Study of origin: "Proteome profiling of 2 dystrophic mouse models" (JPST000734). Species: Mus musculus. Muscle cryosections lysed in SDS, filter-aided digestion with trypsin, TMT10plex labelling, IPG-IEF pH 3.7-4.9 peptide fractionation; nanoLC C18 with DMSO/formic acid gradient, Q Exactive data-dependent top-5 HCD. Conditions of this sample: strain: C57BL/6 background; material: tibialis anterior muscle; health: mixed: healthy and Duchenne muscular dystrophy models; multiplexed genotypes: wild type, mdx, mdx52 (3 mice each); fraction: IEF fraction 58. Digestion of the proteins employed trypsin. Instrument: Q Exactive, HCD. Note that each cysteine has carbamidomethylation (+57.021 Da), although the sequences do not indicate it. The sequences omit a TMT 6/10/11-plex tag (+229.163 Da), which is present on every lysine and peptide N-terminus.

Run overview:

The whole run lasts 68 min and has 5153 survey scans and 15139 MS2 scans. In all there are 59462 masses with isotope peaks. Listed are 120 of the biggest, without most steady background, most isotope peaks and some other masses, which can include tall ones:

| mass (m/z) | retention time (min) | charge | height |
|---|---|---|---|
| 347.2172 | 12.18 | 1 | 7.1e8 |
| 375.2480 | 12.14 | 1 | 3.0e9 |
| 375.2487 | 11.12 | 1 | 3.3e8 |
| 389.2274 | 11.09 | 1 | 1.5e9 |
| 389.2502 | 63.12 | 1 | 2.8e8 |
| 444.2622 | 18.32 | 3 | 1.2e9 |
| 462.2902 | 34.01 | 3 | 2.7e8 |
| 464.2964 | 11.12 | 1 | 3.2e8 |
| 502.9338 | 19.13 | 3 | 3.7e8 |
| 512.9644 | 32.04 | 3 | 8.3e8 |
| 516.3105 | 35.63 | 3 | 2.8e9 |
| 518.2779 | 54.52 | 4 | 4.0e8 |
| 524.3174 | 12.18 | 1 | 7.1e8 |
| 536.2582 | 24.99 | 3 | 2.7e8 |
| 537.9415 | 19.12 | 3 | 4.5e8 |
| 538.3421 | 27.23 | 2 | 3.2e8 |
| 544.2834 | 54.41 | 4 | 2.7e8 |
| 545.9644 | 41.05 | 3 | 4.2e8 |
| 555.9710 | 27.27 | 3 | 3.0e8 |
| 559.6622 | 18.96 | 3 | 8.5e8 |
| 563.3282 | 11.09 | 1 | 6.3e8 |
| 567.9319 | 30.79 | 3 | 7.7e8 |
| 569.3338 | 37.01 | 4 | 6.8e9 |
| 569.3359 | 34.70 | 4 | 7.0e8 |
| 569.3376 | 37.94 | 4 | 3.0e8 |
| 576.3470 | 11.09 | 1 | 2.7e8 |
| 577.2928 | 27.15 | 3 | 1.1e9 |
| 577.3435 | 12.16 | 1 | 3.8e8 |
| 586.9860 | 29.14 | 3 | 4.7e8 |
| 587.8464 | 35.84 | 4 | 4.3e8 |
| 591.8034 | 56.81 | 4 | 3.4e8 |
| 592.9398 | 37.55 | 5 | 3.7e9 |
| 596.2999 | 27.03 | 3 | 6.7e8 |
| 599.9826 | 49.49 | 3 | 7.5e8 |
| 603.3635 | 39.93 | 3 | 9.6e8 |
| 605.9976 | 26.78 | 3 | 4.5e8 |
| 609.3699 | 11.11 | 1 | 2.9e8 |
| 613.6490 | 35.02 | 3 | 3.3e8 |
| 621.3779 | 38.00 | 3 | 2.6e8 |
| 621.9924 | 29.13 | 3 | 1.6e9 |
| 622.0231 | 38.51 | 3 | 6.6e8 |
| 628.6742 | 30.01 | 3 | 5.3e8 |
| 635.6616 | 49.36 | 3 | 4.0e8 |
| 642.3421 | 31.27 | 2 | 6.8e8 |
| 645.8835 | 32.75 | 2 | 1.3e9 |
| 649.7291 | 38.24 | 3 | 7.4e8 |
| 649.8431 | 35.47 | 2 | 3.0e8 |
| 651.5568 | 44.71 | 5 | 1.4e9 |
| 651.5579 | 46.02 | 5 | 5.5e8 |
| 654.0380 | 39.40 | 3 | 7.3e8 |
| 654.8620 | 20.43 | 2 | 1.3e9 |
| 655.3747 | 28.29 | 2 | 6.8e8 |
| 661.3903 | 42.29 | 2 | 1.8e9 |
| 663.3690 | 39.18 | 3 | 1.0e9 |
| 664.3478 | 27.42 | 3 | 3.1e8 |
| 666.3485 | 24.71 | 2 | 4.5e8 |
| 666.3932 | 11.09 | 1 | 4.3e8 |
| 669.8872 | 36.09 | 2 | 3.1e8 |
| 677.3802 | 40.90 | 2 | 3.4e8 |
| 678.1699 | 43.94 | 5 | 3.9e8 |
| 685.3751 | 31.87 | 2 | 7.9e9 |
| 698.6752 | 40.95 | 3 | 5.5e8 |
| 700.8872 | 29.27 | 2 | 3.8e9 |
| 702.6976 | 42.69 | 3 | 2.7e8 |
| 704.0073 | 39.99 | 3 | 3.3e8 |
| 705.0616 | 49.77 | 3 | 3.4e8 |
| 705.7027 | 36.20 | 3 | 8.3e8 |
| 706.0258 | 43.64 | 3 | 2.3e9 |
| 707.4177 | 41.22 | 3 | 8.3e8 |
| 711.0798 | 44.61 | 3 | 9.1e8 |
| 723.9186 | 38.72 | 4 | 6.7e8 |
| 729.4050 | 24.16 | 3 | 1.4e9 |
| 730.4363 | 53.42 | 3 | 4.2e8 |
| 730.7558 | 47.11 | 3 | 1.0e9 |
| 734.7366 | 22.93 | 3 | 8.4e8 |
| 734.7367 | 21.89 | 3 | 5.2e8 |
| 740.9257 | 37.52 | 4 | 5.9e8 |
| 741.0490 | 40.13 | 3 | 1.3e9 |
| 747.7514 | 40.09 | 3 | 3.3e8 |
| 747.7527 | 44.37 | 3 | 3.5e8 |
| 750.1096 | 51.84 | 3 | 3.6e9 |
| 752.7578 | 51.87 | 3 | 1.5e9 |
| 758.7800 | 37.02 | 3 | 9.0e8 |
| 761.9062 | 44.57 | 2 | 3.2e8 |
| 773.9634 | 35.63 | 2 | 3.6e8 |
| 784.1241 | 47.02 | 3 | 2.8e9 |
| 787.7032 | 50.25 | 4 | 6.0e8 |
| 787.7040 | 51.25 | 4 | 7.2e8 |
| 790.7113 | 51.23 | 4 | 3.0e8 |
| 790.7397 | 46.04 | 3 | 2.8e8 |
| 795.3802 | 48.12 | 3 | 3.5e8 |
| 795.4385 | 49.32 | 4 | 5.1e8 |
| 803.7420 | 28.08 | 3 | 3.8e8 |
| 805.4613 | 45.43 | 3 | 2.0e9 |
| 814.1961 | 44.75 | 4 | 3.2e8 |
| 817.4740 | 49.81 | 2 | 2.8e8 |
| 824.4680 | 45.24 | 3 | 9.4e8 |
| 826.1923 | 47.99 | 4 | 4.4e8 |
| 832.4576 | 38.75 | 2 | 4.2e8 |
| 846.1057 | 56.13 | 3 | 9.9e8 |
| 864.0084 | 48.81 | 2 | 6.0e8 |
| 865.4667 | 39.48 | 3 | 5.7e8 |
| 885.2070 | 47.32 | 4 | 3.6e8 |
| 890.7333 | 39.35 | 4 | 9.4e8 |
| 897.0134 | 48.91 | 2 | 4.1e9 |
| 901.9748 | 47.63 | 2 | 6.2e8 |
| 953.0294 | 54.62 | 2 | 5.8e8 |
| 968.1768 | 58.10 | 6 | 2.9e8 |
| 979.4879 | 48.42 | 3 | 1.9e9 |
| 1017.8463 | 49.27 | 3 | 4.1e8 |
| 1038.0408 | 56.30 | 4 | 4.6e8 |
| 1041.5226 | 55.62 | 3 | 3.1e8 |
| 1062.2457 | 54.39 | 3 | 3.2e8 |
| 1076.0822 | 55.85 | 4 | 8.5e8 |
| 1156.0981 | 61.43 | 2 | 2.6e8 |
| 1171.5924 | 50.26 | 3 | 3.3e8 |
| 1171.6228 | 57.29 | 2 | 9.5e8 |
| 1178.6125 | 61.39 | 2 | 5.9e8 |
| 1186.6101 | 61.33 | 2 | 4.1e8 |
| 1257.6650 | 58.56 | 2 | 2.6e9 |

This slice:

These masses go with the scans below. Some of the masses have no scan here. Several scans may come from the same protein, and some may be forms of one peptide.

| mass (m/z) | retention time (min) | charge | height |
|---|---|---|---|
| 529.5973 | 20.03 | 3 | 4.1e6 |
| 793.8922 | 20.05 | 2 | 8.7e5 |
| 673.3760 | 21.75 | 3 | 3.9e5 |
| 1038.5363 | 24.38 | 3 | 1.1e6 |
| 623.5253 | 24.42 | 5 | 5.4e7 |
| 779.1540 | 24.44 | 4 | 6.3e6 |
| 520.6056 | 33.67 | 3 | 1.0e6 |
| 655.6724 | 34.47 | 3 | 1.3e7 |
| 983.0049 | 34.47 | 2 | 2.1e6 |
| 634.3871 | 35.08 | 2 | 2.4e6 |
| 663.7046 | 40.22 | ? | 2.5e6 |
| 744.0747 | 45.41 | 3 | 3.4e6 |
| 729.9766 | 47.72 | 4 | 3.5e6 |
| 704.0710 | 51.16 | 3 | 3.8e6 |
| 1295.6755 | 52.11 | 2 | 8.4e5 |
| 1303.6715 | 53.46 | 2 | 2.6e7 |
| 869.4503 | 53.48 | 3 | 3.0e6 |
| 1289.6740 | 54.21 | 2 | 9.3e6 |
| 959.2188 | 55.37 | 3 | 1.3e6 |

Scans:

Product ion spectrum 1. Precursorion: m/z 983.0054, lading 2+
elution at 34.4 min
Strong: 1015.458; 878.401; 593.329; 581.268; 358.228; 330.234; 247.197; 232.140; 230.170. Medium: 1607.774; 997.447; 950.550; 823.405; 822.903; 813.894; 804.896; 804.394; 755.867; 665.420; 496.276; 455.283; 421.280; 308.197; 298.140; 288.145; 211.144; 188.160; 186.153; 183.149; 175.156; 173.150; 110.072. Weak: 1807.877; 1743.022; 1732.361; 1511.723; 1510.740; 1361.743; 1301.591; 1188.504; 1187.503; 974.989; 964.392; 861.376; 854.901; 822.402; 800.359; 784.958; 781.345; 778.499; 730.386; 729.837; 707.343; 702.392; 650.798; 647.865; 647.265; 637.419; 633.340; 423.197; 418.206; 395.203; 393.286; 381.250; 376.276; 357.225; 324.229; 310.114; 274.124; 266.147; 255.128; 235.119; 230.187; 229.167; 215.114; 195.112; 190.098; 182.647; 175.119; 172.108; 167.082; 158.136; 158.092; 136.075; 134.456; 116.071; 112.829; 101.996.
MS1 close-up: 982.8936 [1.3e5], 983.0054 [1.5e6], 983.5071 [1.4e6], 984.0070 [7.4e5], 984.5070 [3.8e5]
Likeliest peptide: QPPLLGDHPAEYGEGR
How sure: 99%
Protein: Heterogeneous nuclear ribonucleoprotein L (Hnrnpl, G5E924)
Ion assignments:
| m/z | ion |
|---|---|
| 230.170 | whole tag |
| 358.228 | b1 |
| 330.234 | a1 |
| 1015.458 | y9 |
| 878.401 | y8 |
| 593.329 | int(PPLLGD) |
| 581.268 | y5 |
| 232.140 | y2 |
| 804.896 | y15++ isotope |
| 1607.774 | y15 |
| 950.550 | b7 |
| 308.197 | int(PPL) |
| 804.394 | y15++ |
| 211.144 | int(PL) |
| 110.072 | immonium H |
| 183.149 | int(PL-CO) |
| 755.867 | y14++ |
| 421.280 | int(PPLL) |
| 665.420 | b4 |
| 496.276 | int(PLLGD) |
| 997.447 | y9-H2O |
| 455.283 | b2 |
| 298.140 | int(PAE) |
| 781.345 | y7 |
| 175.119 | y1 |
| 1187.503 | y11 |
| 215.114 | y2-NH3 |
| 235.119 | int(HP) |
| 418.206 | y4 |
| 195.112 | int(PP) |
| 158.092 | y1-NH3 |
| 633.340 | int(PLLGDH) |
| 650.798 | y12++ |
| 1510.740 | y14 |
| 707.343 | y13++ |
| 310.114 | int(GDH) |
| 637.419 | a4 |
| 324.229 | int(PLL) |
| 647.265 | int(PAEYGE) |
| 423.197 | int(LGDH) |
| 861.376 | y8-NH3 |
| 778.499 | b5 |
| 381.250 | int(PLLG) |
| 136.075 | immonium Y |

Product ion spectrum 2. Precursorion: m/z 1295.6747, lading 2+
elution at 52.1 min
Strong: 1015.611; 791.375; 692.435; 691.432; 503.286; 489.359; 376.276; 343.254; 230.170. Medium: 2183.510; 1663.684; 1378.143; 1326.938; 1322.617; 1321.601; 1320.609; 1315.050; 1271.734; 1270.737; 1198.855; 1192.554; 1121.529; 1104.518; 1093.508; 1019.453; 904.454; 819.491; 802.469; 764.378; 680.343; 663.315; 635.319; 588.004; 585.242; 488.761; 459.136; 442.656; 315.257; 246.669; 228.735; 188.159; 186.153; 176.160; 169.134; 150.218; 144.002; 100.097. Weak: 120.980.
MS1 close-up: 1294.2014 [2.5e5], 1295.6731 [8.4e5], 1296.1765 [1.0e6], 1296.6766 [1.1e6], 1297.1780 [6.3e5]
Likeliest peptide: LCCQLSEAEPGTPVQW[+15.9949]LK
How sure: 90%
Protein: Obscurin (Obscn, A2AAJ9)
Ion assignments:
| m/z | ion |
|---|---|
| 230.170 | whole tag |
| 376.276 | y1 |
| 489.359 | y2 |
| 1015.611 | y6 |
| 791.375 | b4 |
| 343.254 | b1 |
| 503.286 | b2 |
| 691.432 | y3 |
| 315.257 | a1 |
| 635.319 | a3 |
| 819.491 | y4 |
| 1271.734 | y9 isotope |
| 1320.609 | b9 |
| 904.454 | b5 |
| 802.469 | y4-NH3 |
| 663.315 | b3 |
| 1270.737 | y9 |

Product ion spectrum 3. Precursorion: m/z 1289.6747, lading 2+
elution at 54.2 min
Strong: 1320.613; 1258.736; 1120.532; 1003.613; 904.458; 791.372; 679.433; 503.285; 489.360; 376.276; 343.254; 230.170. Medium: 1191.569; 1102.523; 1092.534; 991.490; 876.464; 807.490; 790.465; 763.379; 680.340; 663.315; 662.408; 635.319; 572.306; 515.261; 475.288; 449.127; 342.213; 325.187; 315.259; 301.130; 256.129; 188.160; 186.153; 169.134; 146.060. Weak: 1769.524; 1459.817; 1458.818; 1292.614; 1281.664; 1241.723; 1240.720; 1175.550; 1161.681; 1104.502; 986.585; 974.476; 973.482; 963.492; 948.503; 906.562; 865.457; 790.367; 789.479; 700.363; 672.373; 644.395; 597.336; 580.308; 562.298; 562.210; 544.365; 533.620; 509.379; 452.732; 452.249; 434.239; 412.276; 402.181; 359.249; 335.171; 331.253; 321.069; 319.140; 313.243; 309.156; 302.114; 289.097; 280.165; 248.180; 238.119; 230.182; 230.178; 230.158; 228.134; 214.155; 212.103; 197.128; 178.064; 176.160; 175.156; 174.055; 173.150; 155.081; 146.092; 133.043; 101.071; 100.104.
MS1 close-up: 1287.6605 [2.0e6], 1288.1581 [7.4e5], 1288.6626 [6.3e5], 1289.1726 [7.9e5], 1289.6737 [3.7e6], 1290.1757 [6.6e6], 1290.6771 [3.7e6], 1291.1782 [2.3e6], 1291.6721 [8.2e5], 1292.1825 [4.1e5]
Against scan 2, the neutral mass is about 12.00 Da lighter. The peaks in common include scan 2's b1, b2, b3, b4, b5, b9, y1 and y2. Shifted by that mass: scan 2's y3 to 679.433, y4 to 807.490, y6 to 1003.613, y9 to 1258.736.
Likeliest peptide: LCCQLSEAEPGTPVQW[+3.9949]LK
How sure: 90%
Protein: Obscurin (Obscn, A2AAJ9)
Ion assignments:
| m/z | ion |
|---|---|
| 230.170 | whole tag |
| 376.276 | y1 |
| 791.372 | b4 |
| 1003.613 | y6 |
| 489.360 | y2 |
| 343.254 | b1 |
| 679.433 | y3 |
| 904.458 | b5 |
| 503.285 | b2 |
| 1320.613 | b9 |
| 1258.736 | y9 |
| 1120.532 | b7 |
| 315.259 | a1 |
| 662.408 | y3-NH3 |
| 663.315 | b3 |
| 763.379 | a4 |
| 635.319 | a3 |
| 807.490 | y4 |
| 1191.569 | b8 |
| 325.187 | int(PVQ) |
| 991.490 | b6 |
| 475.288 | a2 |
| 169.134 | int(PV-CO) |
| 876.464 | a5 |
| 256.129 | int(PGT) |
| 515.261 | int(PVQW[+3.9949]) |
| 790.465 | y4-NH3 |
| 1102.523 | b7-H2O |
| 1092.534 | a7 |
| 449.127 | int(CCQ) |
| 789.479 | y4-H2O |
| 197.128 | int(PV) |
| 319.140 | int(QW[+3.9949]) |
| 155.081 | int(PG) |
| 238.119 | int(PGT-H2O) |
| 963.492 | a6 |
| 906.562 | y5 |
| 452.249 | int(PGTPV) |
| 359.249 | y1-NH3 |
| 101.071 | immonium Q |
| 133.043 | immonium C(cam) |
| 1292.614 | a9 |
| 1161.681 | y8 |
| 289.097 | int(CQ) |
| 228.134 | int(VQ) |
| 1241.723 | y9-H2O isotope |
| 1240.720 | y9-H2O |
| 321.069 | int(CC) |
| 986.585 | y6-NH3 |
| 973.482 | b6-H2O |
| 580.308 | int(PGTPVQ) |
| 1458.818 | y11 |
| 402.181 | int(CQL) |
| 562.210 | int(CCQL) |

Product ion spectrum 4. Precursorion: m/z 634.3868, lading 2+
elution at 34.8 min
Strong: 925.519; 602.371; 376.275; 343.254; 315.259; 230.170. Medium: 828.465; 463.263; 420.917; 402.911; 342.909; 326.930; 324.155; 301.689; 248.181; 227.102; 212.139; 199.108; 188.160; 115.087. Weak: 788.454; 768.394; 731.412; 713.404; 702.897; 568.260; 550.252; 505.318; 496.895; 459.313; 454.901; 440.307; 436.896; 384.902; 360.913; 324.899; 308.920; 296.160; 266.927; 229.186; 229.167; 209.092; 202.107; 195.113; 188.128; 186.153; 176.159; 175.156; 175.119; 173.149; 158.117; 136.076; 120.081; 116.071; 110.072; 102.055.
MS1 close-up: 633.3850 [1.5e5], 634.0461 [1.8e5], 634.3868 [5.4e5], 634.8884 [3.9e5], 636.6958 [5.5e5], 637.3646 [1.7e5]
Likeliest peptide: LPPEPEK
How sure: 99%
Protein: Cardiomyopathy-associated protein 5 (Cmya5, Q70KF4)
Ion assignments:
| m/z | ion |
|---|---|
| 230.170 | whole tag |
| 602.371 | y3 |
| 343.254 | b1 |
| 315.259 | a1 |
| 925.519 | y6 |
| 376.275 | y1 |
| 463.263 | y6++ |
| 828.465 | y5 |
| 227.102 | int(PE) |
| 324.155 | int(PPE) |
| 199.108 | int(PE-CO) |
| 713.404 | y4-H2O |
| 731.412 | y4 |
| 195.113 | int(PP) |
| 505.318 | y2 |
| 102.055 | immonium E |
| 550.252 | int(PPEPE) |
| 440.307 | b2 |
| 209.092 | int(PE-H2O) |

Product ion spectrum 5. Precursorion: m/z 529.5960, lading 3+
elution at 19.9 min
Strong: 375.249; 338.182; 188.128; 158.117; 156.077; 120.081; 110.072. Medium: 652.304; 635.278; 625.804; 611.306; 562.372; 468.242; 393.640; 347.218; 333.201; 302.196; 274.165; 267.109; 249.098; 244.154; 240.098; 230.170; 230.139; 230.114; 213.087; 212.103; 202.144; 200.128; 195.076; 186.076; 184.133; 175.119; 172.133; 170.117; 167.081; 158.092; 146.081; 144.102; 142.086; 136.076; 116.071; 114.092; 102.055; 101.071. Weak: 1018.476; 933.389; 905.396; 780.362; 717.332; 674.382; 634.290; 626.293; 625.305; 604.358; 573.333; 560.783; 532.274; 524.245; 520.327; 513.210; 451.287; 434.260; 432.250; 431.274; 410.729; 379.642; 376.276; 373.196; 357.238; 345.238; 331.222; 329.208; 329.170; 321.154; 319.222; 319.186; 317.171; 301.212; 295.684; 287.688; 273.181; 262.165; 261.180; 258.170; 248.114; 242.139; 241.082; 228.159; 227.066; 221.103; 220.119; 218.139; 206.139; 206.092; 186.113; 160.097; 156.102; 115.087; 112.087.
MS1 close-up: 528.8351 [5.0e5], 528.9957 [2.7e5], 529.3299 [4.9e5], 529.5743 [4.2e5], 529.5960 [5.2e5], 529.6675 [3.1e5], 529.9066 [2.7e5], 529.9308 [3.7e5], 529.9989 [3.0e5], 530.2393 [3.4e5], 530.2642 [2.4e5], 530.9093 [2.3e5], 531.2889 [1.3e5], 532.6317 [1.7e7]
Likeliest peptide: GFRTEDQGEYR
How sure: 99%
Protein: Obscurin (Obscn, A2AAJ9)
Ion assignments:
| m/z | ion |
|---|---|
| 120.081 | immonium F |
| 338.182 | y2 |
| 468.242 | b6++ |
| 175.119 | y1 |
| 136.076 | immonium Y |
| 230.170 | whole tag |
| 102.055 | immonium E |
| 158.092 | y1-NH3 |
| 652.304 | y5 |
| 635.278 | y5-NH3 |
| 101.071 | immonium Q |
| 625.804 | b9++ isotope |
| 625.305 | b9++ |
| 112.087 | immonium R-NH3 |
| 573.333 | b3-NH3 |
| 524.245 | y4 |
| 321.154 | y2-NH3 |
| 560.783 | b8++ |
| 434.260 | b2 |
| 410.729 | b5++ |
| 295.684 | b3++ |
| 634.290 | y5-H2O |
| 674.382 | b4-NH3 |
| 532.274 | b7++ |

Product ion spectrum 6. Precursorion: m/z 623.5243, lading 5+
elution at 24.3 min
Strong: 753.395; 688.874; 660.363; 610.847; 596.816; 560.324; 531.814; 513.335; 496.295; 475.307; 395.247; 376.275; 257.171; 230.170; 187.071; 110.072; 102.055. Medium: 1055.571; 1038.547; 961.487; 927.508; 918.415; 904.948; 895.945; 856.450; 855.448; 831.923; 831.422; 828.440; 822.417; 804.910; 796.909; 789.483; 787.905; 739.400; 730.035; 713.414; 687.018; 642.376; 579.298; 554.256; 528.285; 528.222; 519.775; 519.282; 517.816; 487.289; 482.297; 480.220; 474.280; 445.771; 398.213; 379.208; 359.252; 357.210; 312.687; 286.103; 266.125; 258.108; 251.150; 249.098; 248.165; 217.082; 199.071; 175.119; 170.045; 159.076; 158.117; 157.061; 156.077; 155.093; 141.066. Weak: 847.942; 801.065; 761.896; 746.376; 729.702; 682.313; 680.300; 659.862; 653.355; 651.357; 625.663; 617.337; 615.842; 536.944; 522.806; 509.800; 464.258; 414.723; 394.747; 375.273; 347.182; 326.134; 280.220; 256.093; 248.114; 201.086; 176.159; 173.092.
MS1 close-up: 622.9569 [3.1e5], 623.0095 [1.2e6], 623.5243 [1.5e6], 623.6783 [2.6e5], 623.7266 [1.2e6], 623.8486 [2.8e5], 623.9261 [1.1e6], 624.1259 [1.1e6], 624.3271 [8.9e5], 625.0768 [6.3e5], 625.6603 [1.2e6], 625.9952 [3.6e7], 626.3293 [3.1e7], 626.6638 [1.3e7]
Likeliest peptide: KSDTTAGEAGESSELHQVDAEHK
How sure: 99%
Protein: EH domain-binding protein 1-like protein 1 (Ehbp1l1, Q99MS7)
Ion assignments:
| m/z | ion |
|---|---|
| 376.275 | y1 |
| 110.072 | immonium H |
| 230.170 | whole tag |
| 395.247 | b3++ |
| 560.324 | b7++ |
| 257.171 | y2++ |
| 513.335 | y2 |
| 688.874 | b10++ |
| 660.363 | b9++ |
| 102.055 | immonium E |
| 531.814 | b6++ |
| 496.295 | b5++ |
| 596.816 | y8++ |
| 187.071 | int(GE) |
| 753.395 | b11++ |
| 713.414 | y4 |
| 828.440 | y5 |
| 927.508 | y6 |
| 519.775 | y7-NH3++ |
| 266.125 | int(HQ) |
| 904.948 | b14++ |
| 357.210 | y4++ |
| 487.289 | b5-H2O++ |
| 445.771 | b4++ |
| 251.150 | int(LH) |
| 519.282 | y7-H2O++ |
| 398.213 | y8+++ |
| 787.905 | b12-H2O++ |
| 642.376 | y3 |
| 379.208 | int(LHQ) |
| 831.923 | b13-H2O++ isotope |
| 895.945 | b14-H2O++ |
| 480.220 | int(HQVD) |
| 312.687 | y3-H2O++ |
| 1038.547 | y7-NH3 |
| 796.909 | b12++ |
| 258.108 | int(AGE) |
| 730.035 | b17+++ isotope |
| 804.910 | y12++ |
| 789.483 | b3 |
| 1055.571 | y7 |
| 528.285 | y7++ |
| 961.487 | b15++ |
| 217.082 | int(DT) |
| 159.076 | int(GE-CO) |
| 359.252 | y1-NH3 |
| 687.018 | b16+++ |
| 199.071 | int(DT-H2O) |
| 831.422 | b13-H2O++ |
| 653.355 | y9++ |
| 522.806 | b6-H2O++ |
| 414.723 | y5++ |
| 729.702 | b17+++ |
| 201.086 | int(EA) |
| 464.258 | y6++ |
| 173.092 | int(TA) |
| 536.944 | y12+++ |
| 615.842 | b8-H2O++ |
| 801.065 | b19+++ |
| 651.357 | b9-H2O++ |

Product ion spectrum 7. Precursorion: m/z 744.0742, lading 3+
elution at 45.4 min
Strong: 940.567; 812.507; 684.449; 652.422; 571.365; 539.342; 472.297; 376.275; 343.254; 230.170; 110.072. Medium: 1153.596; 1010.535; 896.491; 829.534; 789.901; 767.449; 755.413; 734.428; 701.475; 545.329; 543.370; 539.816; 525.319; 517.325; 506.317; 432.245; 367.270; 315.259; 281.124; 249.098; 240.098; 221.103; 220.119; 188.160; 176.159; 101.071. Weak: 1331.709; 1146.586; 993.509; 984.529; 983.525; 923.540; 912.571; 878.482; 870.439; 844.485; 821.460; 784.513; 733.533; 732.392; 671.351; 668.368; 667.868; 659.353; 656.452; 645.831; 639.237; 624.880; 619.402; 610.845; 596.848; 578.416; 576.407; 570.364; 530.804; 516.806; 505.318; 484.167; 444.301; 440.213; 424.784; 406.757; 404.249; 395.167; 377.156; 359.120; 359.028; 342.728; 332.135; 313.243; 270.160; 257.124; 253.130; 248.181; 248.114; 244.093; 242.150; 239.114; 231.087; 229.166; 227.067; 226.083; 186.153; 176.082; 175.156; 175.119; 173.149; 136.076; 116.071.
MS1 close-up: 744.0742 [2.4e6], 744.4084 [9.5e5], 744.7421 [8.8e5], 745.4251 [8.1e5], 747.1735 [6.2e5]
Likeliest peptide: IEVLQQHE[+14.0157]NEDIYK
How sure: 90%
Protein: Importin subunit alpha-4 (Kpna3, O35344)
Ion assignments:
| m/z | ion |
|---|---|
| 230.170 | whole tag |
| 110.072 | immonium H |
| 571.365 | b3 |
| 376.275 | y1 |
| 472.297 | b2 |
| 684.449 | b4 |
| 539.342 | y2 |
| 812.507 | b5 |
| 940.567 | b6 |
| 652.422 | y3 |
| 343.254 | b1 |
| 1010.535 | y6 |
| 315.259 | a1 |
| 767.449 | y4 |
| 101.071 | immonium Q |
| 281.124 | int(HE[+14.0157]) |
| 543.370 | a3 |
| 896.491 | y5 |
| 789.901 | b11++ |
| 1153.596 | y7 |
| 610.845 | b8++ |
| 878.482 | y5-H2O |
| 242.150 | int(LQ) |
| 444.301 | a2 |
| 784.513 | a5 |
| 912.571 | a6 |
| 377.156 | int(HE[+14.0157]N-H2O) |
| 668.368 | b9++ isotope |
| 530.804 | b7-NH3++ |
| 253.130 | int(HE[+14.0157]-CO) |
| 656.452 | a4 |
| 993.509 | y6-NH3 |
| 244.093 | int(NE) |
| 923.540 | b6-NH3 |
| 359.120 | int(NED) |
| 667.868 | b9++ |
| 136.076 | immonium Y |
| 659.353 | b9-NH3++ |
| 226.083 | int(NE-H2O) |
| 257.124 | int(QQ) |
| 732.392 | b10++ |
| 395.167 | int(HE[+14.0157]N) |
| 645.831 | y8++ |

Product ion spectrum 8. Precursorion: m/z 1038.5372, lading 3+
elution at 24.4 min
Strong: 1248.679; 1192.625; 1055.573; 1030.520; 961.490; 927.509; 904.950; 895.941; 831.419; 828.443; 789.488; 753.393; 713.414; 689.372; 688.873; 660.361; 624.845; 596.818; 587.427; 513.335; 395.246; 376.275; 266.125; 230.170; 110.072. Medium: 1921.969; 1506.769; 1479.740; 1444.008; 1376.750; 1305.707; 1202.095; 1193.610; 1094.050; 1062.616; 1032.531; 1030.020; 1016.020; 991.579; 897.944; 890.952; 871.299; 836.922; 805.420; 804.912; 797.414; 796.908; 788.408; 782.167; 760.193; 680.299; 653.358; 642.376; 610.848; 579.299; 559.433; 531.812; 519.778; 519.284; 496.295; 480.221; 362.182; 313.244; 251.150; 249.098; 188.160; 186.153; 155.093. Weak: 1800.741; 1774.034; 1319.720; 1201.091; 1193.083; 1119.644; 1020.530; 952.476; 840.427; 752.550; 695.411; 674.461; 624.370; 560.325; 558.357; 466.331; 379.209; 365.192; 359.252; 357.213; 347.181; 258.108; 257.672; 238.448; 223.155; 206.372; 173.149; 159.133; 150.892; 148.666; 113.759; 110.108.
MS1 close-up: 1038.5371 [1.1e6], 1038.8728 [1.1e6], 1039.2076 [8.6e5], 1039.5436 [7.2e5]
Same neutral mass as scan 6, at another charge and at about the same time. The peaks in common include scan 6's y4, y4++, y5, y6, y7, y8++, y9++ and y12++.
Likeliest peptide: KSDTTAGEAGESSELHQVDAEHK
How sure: 99%
Protein: EH domain-binding protein 1-like protein 1 (Ehbp1l1, Q99MS7)
Ion assignments:
| m/z | ion |
|---|---|
| 513.335 | y2 |
| 230.170 | whole tag |
| 376.275 | y1 |
| 713.414 | y4 |
| 110.072 | immonium H |
| 927.509 | y6 |
| 828.443 | y5 |
| 789.488 | b3 |
| 624.845 | b8++ |
| 753.393 | b11++ |
| 904.950 | b14++ |
| 395.246 | b3++ |
| 596.818 | y8++ |
| 895.941 | b14-H2O++ |
| 961.490 | b15++ |
| 587.427 | b1 |
| 1248.679 | b8 |
| 1030.520 | b16++ isotope |
| 1055.573 | y7 |
| 831.419 | b13-H2O++ |
| 1192.625 | y8 |
| 689.372 | b10++ isotope |
| 660.361 | b9++ |
| 688.873 | b10++ |
| 266.125 | int(HQ) |
| 642.376 | y3 |
| 797.414 | b12++ isotope |
| 653.358 | y9++ |
| 796.908 | b12++ |
| 1032.531 | prec-H2O+++ |
| 1094.050 | b17++ |
| 991.579 | b5 |
| 1030.020 | b16++ |
| 559.433 | a1 |
| 805.420 | y12++ isotope |
| 1921.969 | b15 |
| 496.295 | b5++ |
| 531.812 | b6++ |
| 1062.616 | b6 |
| 1305.707 | y9 |
| 251.150 | int(LH) |
| 480.221 | int(HQVD) |
| 519.778 | y7-NH3++ |
| 897.944 | y14++ |
| 804.912 | y12++ |
| 1376.750 | b10 |
| 519.284 | y7-H2O++ |
| 1201.091 | b19++ |
| 1119.644 | b7 |
| 624.370 | y3-H2O |
| 1319.720 | b9 |
| 674.461 | b2 |
| 379.209 | int(LHQ) |
| 695.411 | y4-H2O |
| 840.427 | b13++ |
| 357.213 | y4++ |
| 258.108 | int(AGE) |
| 952.476 | b15-H2O++ |
| 560.325 | b7++ |
| 365.192 | int(HQV) |
| 223.155 | int(LH-CO) |
| 359.252 | y1-NH3 |

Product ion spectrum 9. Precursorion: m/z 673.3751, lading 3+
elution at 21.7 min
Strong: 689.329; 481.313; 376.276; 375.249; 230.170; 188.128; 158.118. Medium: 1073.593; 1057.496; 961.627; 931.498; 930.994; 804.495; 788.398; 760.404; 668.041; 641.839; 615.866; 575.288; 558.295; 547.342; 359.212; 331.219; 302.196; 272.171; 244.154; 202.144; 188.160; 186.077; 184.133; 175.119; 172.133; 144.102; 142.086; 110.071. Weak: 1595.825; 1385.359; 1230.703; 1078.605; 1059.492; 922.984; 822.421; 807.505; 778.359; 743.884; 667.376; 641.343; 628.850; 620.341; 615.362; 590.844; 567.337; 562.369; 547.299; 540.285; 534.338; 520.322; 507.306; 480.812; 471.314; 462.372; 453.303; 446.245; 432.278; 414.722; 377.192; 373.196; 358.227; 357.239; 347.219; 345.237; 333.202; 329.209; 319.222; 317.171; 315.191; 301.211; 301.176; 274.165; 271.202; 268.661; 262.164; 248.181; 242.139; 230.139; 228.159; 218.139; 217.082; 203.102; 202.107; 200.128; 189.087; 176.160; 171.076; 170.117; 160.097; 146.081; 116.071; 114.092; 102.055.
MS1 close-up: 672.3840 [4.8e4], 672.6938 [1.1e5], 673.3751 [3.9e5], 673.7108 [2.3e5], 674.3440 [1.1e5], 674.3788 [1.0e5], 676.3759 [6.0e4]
Likeliest peptide: ESENVPGDGKGNK
How sure: 99%
Protein: E3 ubiquitin-protein ligase RBBP6 (Rbbp6, P97868)
Ion assignments:
| m/z | ion |
|---|---|
| 230.170 | whole tag |
| 481.313 | y5++ |
| 689.329 | b4 |
| 376.276 | y1 |
| 615.866 | y8++ |
| 788.398 | b5 |
| 1057.496 | b8 |
| 575.288 | b3 |
| 760.404 | a5 |
| 359.212 | b1 |
| 331.219 | a1 |
| 547.342 | y3 |
| 961.627 | y5 |
| 446.245 | b2 |
| 667.376 | prec-H2O+++ |
| 102.055 | immonium E |
| 567.337 | y7++ |
| 547.299 | a3 |

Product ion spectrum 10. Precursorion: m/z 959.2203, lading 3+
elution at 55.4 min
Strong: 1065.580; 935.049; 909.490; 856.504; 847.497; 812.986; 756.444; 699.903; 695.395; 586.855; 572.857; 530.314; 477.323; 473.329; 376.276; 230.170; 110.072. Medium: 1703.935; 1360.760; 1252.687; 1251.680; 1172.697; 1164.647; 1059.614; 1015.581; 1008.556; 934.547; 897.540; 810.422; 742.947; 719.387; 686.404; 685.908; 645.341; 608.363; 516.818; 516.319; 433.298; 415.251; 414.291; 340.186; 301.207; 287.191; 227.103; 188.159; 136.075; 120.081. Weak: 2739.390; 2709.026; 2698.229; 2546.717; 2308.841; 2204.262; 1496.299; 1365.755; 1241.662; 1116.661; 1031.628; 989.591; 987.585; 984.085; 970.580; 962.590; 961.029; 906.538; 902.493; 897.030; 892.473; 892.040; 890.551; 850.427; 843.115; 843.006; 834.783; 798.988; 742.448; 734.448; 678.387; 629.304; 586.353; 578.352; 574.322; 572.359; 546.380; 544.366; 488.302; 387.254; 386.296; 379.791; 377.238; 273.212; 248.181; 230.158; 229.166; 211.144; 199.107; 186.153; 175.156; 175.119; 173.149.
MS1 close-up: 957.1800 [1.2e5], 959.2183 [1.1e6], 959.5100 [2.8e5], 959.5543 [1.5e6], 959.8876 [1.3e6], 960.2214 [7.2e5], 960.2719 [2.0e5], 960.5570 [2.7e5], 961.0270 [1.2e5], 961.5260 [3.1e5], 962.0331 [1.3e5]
Likeliest peptide: GQTEGKIPELLSVGVVDSMTK
How sure: 99%
Protein: Leukocyte elastase inhibitor A (Serpinb1a, Q9D154)
Ion assignments:
| m/z | ion |
|---|---|
| 230.170 | whole tag |
| 699.903 | b9++ |
| 376.276 | y1 |
| 586.855 | b7++ |
| 695.395 | y4 |
| 530.314 | b6++ |
| 477.323 | y2 |
| 756.444 | b10++ |
| 812.986 | b11++ |
| 909.490 | y6 |
| 847.497 | b12-H2O++ |
| 935.049 | b14++ isotope |
| 856.504 | b12++ |
| 1065.580 | y8 |
| 934.547 | b14++ |
| 810.422 | y5 |
| 1059.614 | b6 |
| 645.341 | b4 |
| 415.251 | b2 |
| 227.103 | int(PE) |
| 340.186 | int(IPE) |
| 1172.697 | b7 |
| 608.363 | y3 |
| 1252.687 | y10 isotope |
| 287.191 | b1 |
| 1164.647 | y9 |
| 1008.556 | y7 |
| 1703.935 | y14 |
| 1251.680 | y10 |
| 1031.628 | a6 |
| 387.254 | a2 |
| 199.107 | int(PE-CO) |
| 488.302 | a3 |
| 230.158 | y2-H2O++ |
| 984.085 | b15++ |
| 211.144 | int(IP) |
| 897.030 | b13-H2O++ |

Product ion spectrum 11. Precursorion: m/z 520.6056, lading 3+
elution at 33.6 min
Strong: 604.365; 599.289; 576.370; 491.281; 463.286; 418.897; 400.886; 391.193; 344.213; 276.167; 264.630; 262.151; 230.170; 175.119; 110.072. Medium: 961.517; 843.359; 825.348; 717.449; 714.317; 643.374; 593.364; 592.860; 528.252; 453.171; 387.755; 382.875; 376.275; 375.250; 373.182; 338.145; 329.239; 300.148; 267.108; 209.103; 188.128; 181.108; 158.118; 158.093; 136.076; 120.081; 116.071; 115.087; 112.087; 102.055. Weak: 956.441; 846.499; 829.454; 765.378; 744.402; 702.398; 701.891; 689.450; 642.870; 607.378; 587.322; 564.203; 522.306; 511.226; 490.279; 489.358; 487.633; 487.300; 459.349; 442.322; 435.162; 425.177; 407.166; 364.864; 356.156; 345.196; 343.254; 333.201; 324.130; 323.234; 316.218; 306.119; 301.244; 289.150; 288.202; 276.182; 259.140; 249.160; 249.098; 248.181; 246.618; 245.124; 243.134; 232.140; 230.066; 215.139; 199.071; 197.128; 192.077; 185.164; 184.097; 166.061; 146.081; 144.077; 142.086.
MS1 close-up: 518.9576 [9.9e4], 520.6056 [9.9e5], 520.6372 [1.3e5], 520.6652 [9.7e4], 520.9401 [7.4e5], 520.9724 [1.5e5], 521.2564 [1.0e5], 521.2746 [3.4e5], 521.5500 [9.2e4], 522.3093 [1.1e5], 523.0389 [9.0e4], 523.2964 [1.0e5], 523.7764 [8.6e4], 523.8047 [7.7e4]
Likeliest peptide: GGFLIEDAHESR
How sure: 99%
Protein: Kin of IRRE-like protein 1 (Kirrel1, Q80W68)
Ion assignments:
| m/z | ion |
|---|---|
| 491.281 | b3 |
| 604.365 | b4 |
| 463.286 | a3 |
| 110.072 | immonium H |
| 262.151 | y2 |
| 230.170 | whole tag |
| 599.289 | y5 |
| 344.213 | b2 |
| 175.119 | y1 |
| 264.630 | y4++ |
| 576.370 | a4 |
| 391.193 | y3 |
| 102.055 | immonium E |
| 843.359 | y7 |
| 714.317 | y6 |
| 528.252 | y4 |
| 158.093 | y1-NH3 |
| 120.081 | immonium F |
| 209.103 | int(AH) |
| 717.449 | b5 |
| 338.145 | int(AHE) |
| 112.087 | immonium R-NH3 |
| 300.148 | y5++ |
| 825.348 | y7-H2O |
| 453.171 | int(EDAH) |
| 961.517 | b7 |
| 373.182 | y3-H2O |
| 267.108 | int(HE) |
| 181.108 | int(AH-CO) |
| 215.139 | int(IE-CO) |
| 249.098 | int(HE-H2O) |
| 324.130 | int(DAH) |
| 689.450 | a5 |
| 846.499 | b6 |
| 316.218 | a2 |
| 425.177 | int(AHES) |
| 956.441 | y8 |
| 245.124 | y2-NH3 |
| 243.134 | int(IE) |
| 511.226 | y4-NH3 |

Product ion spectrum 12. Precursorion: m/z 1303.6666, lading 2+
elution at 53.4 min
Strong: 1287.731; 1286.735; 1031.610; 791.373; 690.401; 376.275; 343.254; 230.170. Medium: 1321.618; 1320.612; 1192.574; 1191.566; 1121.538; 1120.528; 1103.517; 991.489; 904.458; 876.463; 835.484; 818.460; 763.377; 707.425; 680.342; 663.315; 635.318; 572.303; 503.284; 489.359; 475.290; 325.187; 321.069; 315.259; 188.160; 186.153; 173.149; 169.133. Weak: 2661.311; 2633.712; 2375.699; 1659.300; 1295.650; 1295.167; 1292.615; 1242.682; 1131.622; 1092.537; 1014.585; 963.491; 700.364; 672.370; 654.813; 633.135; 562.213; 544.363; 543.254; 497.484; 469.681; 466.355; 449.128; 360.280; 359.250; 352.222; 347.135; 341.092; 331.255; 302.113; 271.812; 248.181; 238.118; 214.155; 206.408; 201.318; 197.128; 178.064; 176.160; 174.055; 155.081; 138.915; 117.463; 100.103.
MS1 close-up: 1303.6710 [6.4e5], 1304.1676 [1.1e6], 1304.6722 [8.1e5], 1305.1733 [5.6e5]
Against scan 2, the neutral mass is about 15.98 Da heavier. The peaks in common include that scan's b1, b2, b3, b4, b5, b9, y1 and y2. Shifted by that mass: that scan's y3 to 707.425, y4 to 835.484, y6 to 1031.610, y9 to 1286.735.
Likeliest peptide: LCCQLSEAEPGTPVQW[+31.9898]LK
How sure: 90%
Protein: Obscurin (Obscn, A2AAJ9)
Ion assignments:
| m/z | ion |
|---|---|
| 230.170 | whole tag |
| 791.373 | b4 |
| 376.275 | y1 |
| 1031.610 | y6 |
| 690.401 | y3-NH3 |
| 343.254 | b1 |
| 1287.731 | y9 isotope |
| 1286.735 | y9 |
| 315.259 | a1 |
| 489.359 | y2 |
| 503.284 | b2 |
| 1321.618 | b9 isotope |
| 763.377 | a4 |
| 1320.612 | b9 |
| 635.318 | a3 |
| 663.315 | b3 |
| 991.489 | b6 |
| 876.463 | a5 |
| 904.458 | b5 |
| 1121.538 | b7 isotope |
| 707.425 | y3 |
| 1192.574 | b8 isotope |
| 835.484 | y4 |
| 1120.528 | b7 |
| 475.290 | a2 |
| 1191.566 | b8 |
| 169.133 | int(PV-CO) |
| 818.460 | y4-NH3 |
| 321.069 | int(CC) |
| 325.187 | int(PVQ) |
| 543.254 | int(PVQW[+31.9898]) |
| 1092.537 | a7 |
| 1292.615 | a9 |
| 963.491 | a6 |
| 347.135 | int(QW[+31.9898]) |
| 155.081 | int(PG) |
| 562.213 | int(CCQL) |
| 449.128 | int(CCQ) |
| 197.128 | int(PV) |
| 359.250 | y1-NH3 |
| 1295.167 | prec-NH3++ |
| 1014.585 | y6-NH3 |

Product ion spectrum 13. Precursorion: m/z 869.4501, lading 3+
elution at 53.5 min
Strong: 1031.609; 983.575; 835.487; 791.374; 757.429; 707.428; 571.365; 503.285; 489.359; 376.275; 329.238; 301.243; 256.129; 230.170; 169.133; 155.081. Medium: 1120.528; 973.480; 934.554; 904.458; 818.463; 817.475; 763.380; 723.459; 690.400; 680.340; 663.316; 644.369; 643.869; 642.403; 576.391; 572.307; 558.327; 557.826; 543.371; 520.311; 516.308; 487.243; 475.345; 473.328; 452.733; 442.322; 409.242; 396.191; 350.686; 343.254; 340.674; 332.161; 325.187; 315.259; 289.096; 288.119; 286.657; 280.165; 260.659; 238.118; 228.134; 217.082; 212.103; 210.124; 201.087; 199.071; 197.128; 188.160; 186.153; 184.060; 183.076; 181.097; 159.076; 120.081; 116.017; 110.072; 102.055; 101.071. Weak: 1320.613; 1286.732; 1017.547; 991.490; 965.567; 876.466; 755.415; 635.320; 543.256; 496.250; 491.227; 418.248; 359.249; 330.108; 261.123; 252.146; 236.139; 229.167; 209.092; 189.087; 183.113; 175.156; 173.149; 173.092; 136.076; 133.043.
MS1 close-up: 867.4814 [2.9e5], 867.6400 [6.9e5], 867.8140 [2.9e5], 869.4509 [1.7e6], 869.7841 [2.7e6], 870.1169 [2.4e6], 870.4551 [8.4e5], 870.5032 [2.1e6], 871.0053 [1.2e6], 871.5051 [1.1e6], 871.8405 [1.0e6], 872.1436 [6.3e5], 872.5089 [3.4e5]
The same neutral mass as scan 12, in a different charge state and at about the same time. The peaks in common include that scan's b7, b9, y1, y2, y3, y4, y6 and y9.
Likeliest peptide: LCCQLSEAEPGTPVQW[+31.9898]LK
How sure: 90%
Protein: Obscurin (Obscn, A2AAJ9)
Ion assignments:
| m/z | ion |
|---|---|
| 230.170 | whole tag |
| 376.275 | y1 |
| 791.374 | b4 |
| 835.487 | y4 |
| 489.359 | y2 |
| 503.285 | b2 |
| 256.129 | int(PGT) |
| 1031.609 | y6 |
| 707.428 | y3 |
| 904.458 | b5 |
| 516.308 | y6++ |
| 690.400 | y3-NH3 |
| 343.254 | b1 |
| 663.316 | b3 |
| 818.463 | y4-NH3 |
| 325.187 | int(PVQ) |
| 102.055 | immonium E |
| 238.118 | int(PGT-H2O) |
| 644.369 | y9++ isotope |
| 288.119 | int(SEA) |
| 934.554 | y5 |
| 643.869 | y9++ |
| 763.380 | a4 |
| 817.475 | y4-H2O |
| 558.327 | y7-H2O++ isotope |
| 557.826 | y7-H2O++ |
| 101.071 | immonium Q |
| 315.259 | a1 |
| 973.480 | b6-H2O |
| 1120.528 | b7 |
| 418.248 | y4++ |
| 1286.732 | y9 |
| 991.490 | b6 |
| 133.043 | immonium C(cam) |
| 635.320 | a3 |
| 543.256 | int(PVQW[+31.9898]) |
| 876.466 | a5 |
| 359.249 | y1-NH3 |
| 1320.613 | b9 |

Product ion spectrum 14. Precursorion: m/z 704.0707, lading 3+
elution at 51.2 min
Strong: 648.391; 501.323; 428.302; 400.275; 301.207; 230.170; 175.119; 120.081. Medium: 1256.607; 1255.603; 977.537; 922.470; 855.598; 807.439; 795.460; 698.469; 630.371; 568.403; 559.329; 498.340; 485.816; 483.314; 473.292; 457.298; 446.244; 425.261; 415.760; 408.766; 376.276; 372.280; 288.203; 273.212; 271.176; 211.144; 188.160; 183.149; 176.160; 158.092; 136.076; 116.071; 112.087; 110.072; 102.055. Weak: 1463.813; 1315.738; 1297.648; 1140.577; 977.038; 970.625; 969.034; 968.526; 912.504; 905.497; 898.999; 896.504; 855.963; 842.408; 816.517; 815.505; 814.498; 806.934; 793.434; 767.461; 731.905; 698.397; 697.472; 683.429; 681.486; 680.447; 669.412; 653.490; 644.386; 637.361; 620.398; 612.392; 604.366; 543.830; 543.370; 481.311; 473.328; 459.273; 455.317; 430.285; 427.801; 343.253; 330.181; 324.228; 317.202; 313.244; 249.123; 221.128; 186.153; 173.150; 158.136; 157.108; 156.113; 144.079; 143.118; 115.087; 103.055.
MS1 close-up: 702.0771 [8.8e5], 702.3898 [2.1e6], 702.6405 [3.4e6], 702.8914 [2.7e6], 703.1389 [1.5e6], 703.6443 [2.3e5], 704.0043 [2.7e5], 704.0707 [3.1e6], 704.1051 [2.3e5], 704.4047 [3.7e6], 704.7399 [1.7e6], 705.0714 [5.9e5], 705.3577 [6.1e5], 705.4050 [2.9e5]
Likeliest peptide: AVTFFTEDDKPLLR
How sure: 99%
Protein: Probable ATP-dependent RNA helicase DDX52 (Ddx52, Q8K301)
Ion assignments:
| m/z | ion |
|---|---|
| 230.170 | whole tag |
| 428.302 | y5++ |
| 175.119 | y1 |
| 120.081 | immonium F |
| 301.207 | b1 |
| 400.275 | b2 |
| 501.323 | b3 |
| 648.391 | b4 |
| 485.816 | y6++ |
| 498.340 | y4 |
| 273.212 | a1 |
| 288.203 | y2 |
| 855.598 | y5 |
| 1256.607 | b9 isotope |
| 1255.603 | b9 |
| 483.314 | b3-H2O |
| 158.092 | y1-NH3 |
| 568.403 | int(KPL) |
| 795.460 | b5 |
| 372.280 | a2 |
| 271.176 | y2-NH3 |
| 102.055 | immonium E |
| 211.144 | int(PL) |
| 183.149 | int(PL-CO) |
| 473.292 | int(DK) |
| 112.087 | immonium R-NH3 |
| 807.439 | b10++ isotope |
| 620.398 | a4 |
| 1140.577 | b8 |
| 855.963 | y12++ |
| 221.128 | int(TF-CO) |
| 481.311 | y4-NH3 |
| 806.934 | b10++ |
| 455.317 | int(KP) |
| 249.123 | int(TF) |
| 473.328 | a3 |
| 698.397 | prec-NH3+++ |
| 905.497 | y13++ |
| 681.486 | int(KPLL) |
| 731.905 | y10++ |
| 1315.738 | y9 |
| 896.504 | b6 |
| 157.108 | y1-H2O |
| 970.625 | y6 |
| 324.228 | int(PLL) |
| 767.461 | a5 |
| 683.429 | int(DKPL) |

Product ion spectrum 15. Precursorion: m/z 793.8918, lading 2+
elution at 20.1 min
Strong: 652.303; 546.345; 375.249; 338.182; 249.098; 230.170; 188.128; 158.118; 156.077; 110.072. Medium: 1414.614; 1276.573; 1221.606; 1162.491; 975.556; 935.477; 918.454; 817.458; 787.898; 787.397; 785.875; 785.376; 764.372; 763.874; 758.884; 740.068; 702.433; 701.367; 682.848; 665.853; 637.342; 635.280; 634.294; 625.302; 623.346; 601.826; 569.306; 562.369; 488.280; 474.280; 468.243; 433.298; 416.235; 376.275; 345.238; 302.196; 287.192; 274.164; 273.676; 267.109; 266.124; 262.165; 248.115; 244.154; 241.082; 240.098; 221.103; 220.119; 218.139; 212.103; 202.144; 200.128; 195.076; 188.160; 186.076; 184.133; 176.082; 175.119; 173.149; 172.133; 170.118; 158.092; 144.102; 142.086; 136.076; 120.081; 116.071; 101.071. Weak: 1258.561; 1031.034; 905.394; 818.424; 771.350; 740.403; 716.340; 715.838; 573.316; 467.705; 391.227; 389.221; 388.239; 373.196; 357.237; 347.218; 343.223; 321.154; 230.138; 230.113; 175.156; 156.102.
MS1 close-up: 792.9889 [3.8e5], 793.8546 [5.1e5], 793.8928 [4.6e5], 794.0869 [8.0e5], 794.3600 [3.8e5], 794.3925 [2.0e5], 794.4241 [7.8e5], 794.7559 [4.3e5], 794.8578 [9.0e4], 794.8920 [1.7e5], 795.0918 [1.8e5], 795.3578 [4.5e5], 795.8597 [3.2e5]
The same neutral mass as scan 5, in a different charge state and at about the same time. The peaks in common include scan 5's b6++, b9++, y1, y2 and y5.
Likeliest peptide: GFRTEDQGEYR
How sure: 90%
Protein: Obscurin (Obscn, A2AAJ9)
Ion assignments:
| m/z | ion |
|---|---|
| 230.170 | whole tag |
| 338.182 | y2 |
| 652.303 | y5 |
| 935.477 | b6 |
| 175.119 | y1 |
| 120.081 | immonium F |
| 136.076 | immonium Y |
| 785.875 | prec-NH3++ isotope |
| 785.376 | prec-NH3++ |
| 562.369 | a3 |
| 158.092 | y1-NH3 |
| 635.280 | y5-NH3 |
| 468.243 | b6++ |
| 287.192 | b1 |
| 918.454 | b6-NH3 |
| 101.071 | immonium Q |
| 634.294 | y5-H2O |
| 625.302 | b9++ |
| 321.154 | y2-NH3 |

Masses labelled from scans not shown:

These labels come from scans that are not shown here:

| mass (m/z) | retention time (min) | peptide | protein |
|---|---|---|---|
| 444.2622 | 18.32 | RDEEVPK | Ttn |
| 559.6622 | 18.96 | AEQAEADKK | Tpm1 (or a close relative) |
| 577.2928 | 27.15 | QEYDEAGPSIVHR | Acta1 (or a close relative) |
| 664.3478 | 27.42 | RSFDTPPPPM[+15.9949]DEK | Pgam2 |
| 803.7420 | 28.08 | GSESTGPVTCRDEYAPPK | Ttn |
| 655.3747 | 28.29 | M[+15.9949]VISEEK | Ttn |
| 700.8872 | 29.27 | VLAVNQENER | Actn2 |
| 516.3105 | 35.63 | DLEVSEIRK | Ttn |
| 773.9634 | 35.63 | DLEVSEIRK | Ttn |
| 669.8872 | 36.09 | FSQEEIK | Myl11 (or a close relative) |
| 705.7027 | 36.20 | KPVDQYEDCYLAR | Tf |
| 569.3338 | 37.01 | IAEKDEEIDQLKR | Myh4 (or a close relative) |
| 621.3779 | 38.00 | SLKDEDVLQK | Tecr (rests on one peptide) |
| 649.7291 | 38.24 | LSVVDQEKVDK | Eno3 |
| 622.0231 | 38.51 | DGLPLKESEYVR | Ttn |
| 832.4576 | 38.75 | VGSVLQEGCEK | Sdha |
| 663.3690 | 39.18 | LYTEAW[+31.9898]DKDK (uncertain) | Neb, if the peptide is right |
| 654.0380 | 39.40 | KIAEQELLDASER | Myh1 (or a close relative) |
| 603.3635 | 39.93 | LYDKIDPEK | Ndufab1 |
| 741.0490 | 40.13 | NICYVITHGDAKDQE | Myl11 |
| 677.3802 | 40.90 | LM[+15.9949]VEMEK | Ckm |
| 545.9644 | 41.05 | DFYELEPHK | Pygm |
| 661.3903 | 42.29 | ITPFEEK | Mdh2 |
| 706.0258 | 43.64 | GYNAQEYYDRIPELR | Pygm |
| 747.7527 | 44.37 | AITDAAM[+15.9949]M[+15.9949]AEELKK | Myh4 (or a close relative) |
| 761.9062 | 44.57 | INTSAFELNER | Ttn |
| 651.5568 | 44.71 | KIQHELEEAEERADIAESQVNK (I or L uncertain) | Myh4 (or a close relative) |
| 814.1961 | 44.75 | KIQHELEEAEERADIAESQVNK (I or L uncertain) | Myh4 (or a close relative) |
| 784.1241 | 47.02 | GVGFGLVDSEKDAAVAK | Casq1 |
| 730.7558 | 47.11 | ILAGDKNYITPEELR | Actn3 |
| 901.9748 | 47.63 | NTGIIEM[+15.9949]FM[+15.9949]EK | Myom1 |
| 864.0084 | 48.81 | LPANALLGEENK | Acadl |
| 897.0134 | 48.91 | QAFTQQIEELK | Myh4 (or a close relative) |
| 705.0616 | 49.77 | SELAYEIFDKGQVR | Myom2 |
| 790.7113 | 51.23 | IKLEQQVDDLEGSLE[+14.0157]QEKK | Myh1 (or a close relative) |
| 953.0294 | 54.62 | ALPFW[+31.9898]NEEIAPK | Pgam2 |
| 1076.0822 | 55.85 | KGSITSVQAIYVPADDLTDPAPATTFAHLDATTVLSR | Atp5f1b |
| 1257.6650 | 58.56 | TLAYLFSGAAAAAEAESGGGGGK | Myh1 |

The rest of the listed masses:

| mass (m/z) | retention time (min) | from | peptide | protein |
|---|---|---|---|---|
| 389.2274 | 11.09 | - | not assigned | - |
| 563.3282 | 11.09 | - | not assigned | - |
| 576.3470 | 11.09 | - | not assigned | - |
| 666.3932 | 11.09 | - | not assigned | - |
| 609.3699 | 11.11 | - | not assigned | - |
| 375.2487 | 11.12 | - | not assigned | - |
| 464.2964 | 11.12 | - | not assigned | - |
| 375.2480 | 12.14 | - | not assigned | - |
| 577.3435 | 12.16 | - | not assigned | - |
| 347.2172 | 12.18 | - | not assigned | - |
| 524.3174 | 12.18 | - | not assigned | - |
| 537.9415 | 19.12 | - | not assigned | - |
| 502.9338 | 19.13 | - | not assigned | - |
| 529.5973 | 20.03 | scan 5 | GFRTEDQGEYR | Obscn |
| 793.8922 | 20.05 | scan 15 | GFRTEDQGEYR | Obscn |
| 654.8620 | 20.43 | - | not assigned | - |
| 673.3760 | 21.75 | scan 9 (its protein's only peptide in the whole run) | ESENVPGDGKGNK | Rbbp6 (rests on one peptide) |
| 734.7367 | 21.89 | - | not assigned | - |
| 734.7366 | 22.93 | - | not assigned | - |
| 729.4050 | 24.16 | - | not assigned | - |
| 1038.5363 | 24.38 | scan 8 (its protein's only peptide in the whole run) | KSDTTAGEAGESSELHQVDAEHK | Ehbp1l1 (rests on one peptide) |
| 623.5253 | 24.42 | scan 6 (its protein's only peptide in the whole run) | KSDTTAGEAGESSELHQVDAEHK | Ehbp1l1 (rests on one peptide) |
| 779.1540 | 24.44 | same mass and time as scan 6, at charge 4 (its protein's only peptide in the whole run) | KSDTTAGEAGESSELHQVDAEHK | Ehbp1l1 (rests on one peptide) |
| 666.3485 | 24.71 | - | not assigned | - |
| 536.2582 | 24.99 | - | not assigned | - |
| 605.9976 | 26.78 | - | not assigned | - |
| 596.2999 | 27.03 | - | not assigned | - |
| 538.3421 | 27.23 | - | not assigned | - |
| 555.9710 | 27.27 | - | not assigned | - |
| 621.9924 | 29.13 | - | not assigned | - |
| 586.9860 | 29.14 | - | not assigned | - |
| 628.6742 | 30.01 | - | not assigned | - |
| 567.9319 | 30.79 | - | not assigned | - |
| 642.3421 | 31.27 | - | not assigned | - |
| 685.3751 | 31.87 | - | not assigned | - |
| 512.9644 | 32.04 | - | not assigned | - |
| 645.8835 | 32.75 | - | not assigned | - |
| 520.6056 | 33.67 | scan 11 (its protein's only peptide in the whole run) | GGFLIEDAHESR | Kirrel1 (rests on one peptide) |
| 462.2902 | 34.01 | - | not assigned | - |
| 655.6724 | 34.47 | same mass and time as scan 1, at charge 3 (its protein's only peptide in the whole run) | QPPLLGDHPAEYGEGR | Hnrnpl (rests on one peptide) |
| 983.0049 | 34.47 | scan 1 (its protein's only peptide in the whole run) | QPPLLGDHPAEYGEGR | Hnrnpl (rests on one peptide) |
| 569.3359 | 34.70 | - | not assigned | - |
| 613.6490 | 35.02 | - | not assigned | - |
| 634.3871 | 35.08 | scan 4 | LPPEPEK | Cmya5 |
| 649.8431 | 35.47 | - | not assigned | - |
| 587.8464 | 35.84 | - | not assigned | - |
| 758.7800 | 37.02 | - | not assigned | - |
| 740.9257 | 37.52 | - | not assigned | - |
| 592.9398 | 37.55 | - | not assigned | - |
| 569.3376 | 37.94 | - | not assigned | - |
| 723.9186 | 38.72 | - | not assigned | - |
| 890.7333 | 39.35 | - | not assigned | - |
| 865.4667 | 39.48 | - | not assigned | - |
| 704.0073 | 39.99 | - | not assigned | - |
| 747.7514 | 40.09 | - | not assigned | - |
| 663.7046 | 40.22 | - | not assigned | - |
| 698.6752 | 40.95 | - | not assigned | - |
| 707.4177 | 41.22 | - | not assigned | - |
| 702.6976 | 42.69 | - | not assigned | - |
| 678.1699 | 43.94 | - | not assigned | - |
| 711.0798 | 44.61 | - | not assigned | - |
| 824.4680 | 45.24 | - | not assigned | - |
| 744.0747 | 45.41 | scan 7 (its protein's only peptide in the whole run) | IEVLQQHE[+14.0157]NEDIYK | Kpna3 (rests on one peptide) |
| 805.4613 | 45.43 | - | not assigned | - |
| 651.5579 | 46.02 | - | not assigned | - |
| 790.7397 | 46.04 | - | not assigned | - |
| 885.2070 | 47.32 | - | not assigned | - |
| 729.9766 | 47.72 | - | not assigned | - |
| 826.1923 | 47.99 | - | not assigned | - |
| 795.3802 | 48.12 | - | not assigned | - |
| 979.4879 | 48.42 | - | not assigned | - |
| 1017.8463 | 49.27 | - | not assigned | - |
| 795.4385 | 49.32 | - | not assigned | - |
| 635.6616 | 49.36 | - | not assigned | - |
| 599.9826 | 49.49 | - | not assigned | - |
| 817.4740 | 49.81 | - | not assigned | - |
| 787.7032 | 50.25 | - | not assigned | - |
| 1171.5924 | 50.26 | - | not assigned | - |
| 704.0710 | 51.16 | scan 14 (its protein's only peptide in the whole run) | AVTFFTEDDKPLLR | Ddx52 (rests on one peptide) |
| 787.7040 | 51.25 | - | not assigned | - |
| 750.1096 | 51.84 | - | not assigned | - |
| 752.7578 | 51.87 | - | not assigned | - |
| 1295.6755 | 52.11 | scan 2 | LCCQLSEAEPGTPVQW[+15.9949]LK | Obscn |
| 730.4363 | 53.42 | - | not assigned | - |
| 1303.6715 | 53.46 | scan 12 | LCCQLSEAEPGTPVQW[+31.9898]LK | Obscn |
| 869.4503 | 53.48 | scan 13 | LCCQLSEAEPGTPVQW[+31.9898]LK | Obscn |
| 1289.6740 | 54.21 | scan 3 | LCCQLSEAEPGTPVQW[+3.9949]LK | Obscn |
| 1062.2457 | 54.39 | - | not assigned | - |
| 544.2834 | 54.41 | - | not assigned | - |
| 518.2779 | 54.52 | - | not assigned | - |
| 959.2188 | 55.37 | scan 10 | GQTEGKIPELLSVGVVDSMTK | Serpinb1a |
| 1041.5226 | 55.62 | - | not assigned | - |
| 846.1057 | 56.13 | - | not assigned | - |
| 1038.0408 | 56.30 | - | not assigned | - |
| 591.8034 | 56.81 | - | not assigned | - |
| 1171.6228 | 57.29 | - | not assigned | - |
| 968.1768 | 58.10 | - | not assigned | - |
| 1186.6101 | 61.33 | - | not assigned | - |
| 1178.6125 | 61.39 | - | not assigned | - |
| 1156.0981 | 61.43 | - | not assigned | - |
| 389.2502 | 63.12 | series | probably a PEG-type polymer or detergent, one of a series 44.026 Da apart in neutral mass | - |

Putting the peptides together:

- Scans 2, 3, 5, 12, 13 and 15: 2 peptides of Obscurin (Obscn, A2AAJ9). These scans cover residues 5032-5049 and 5632-5642 of its 8886 residues.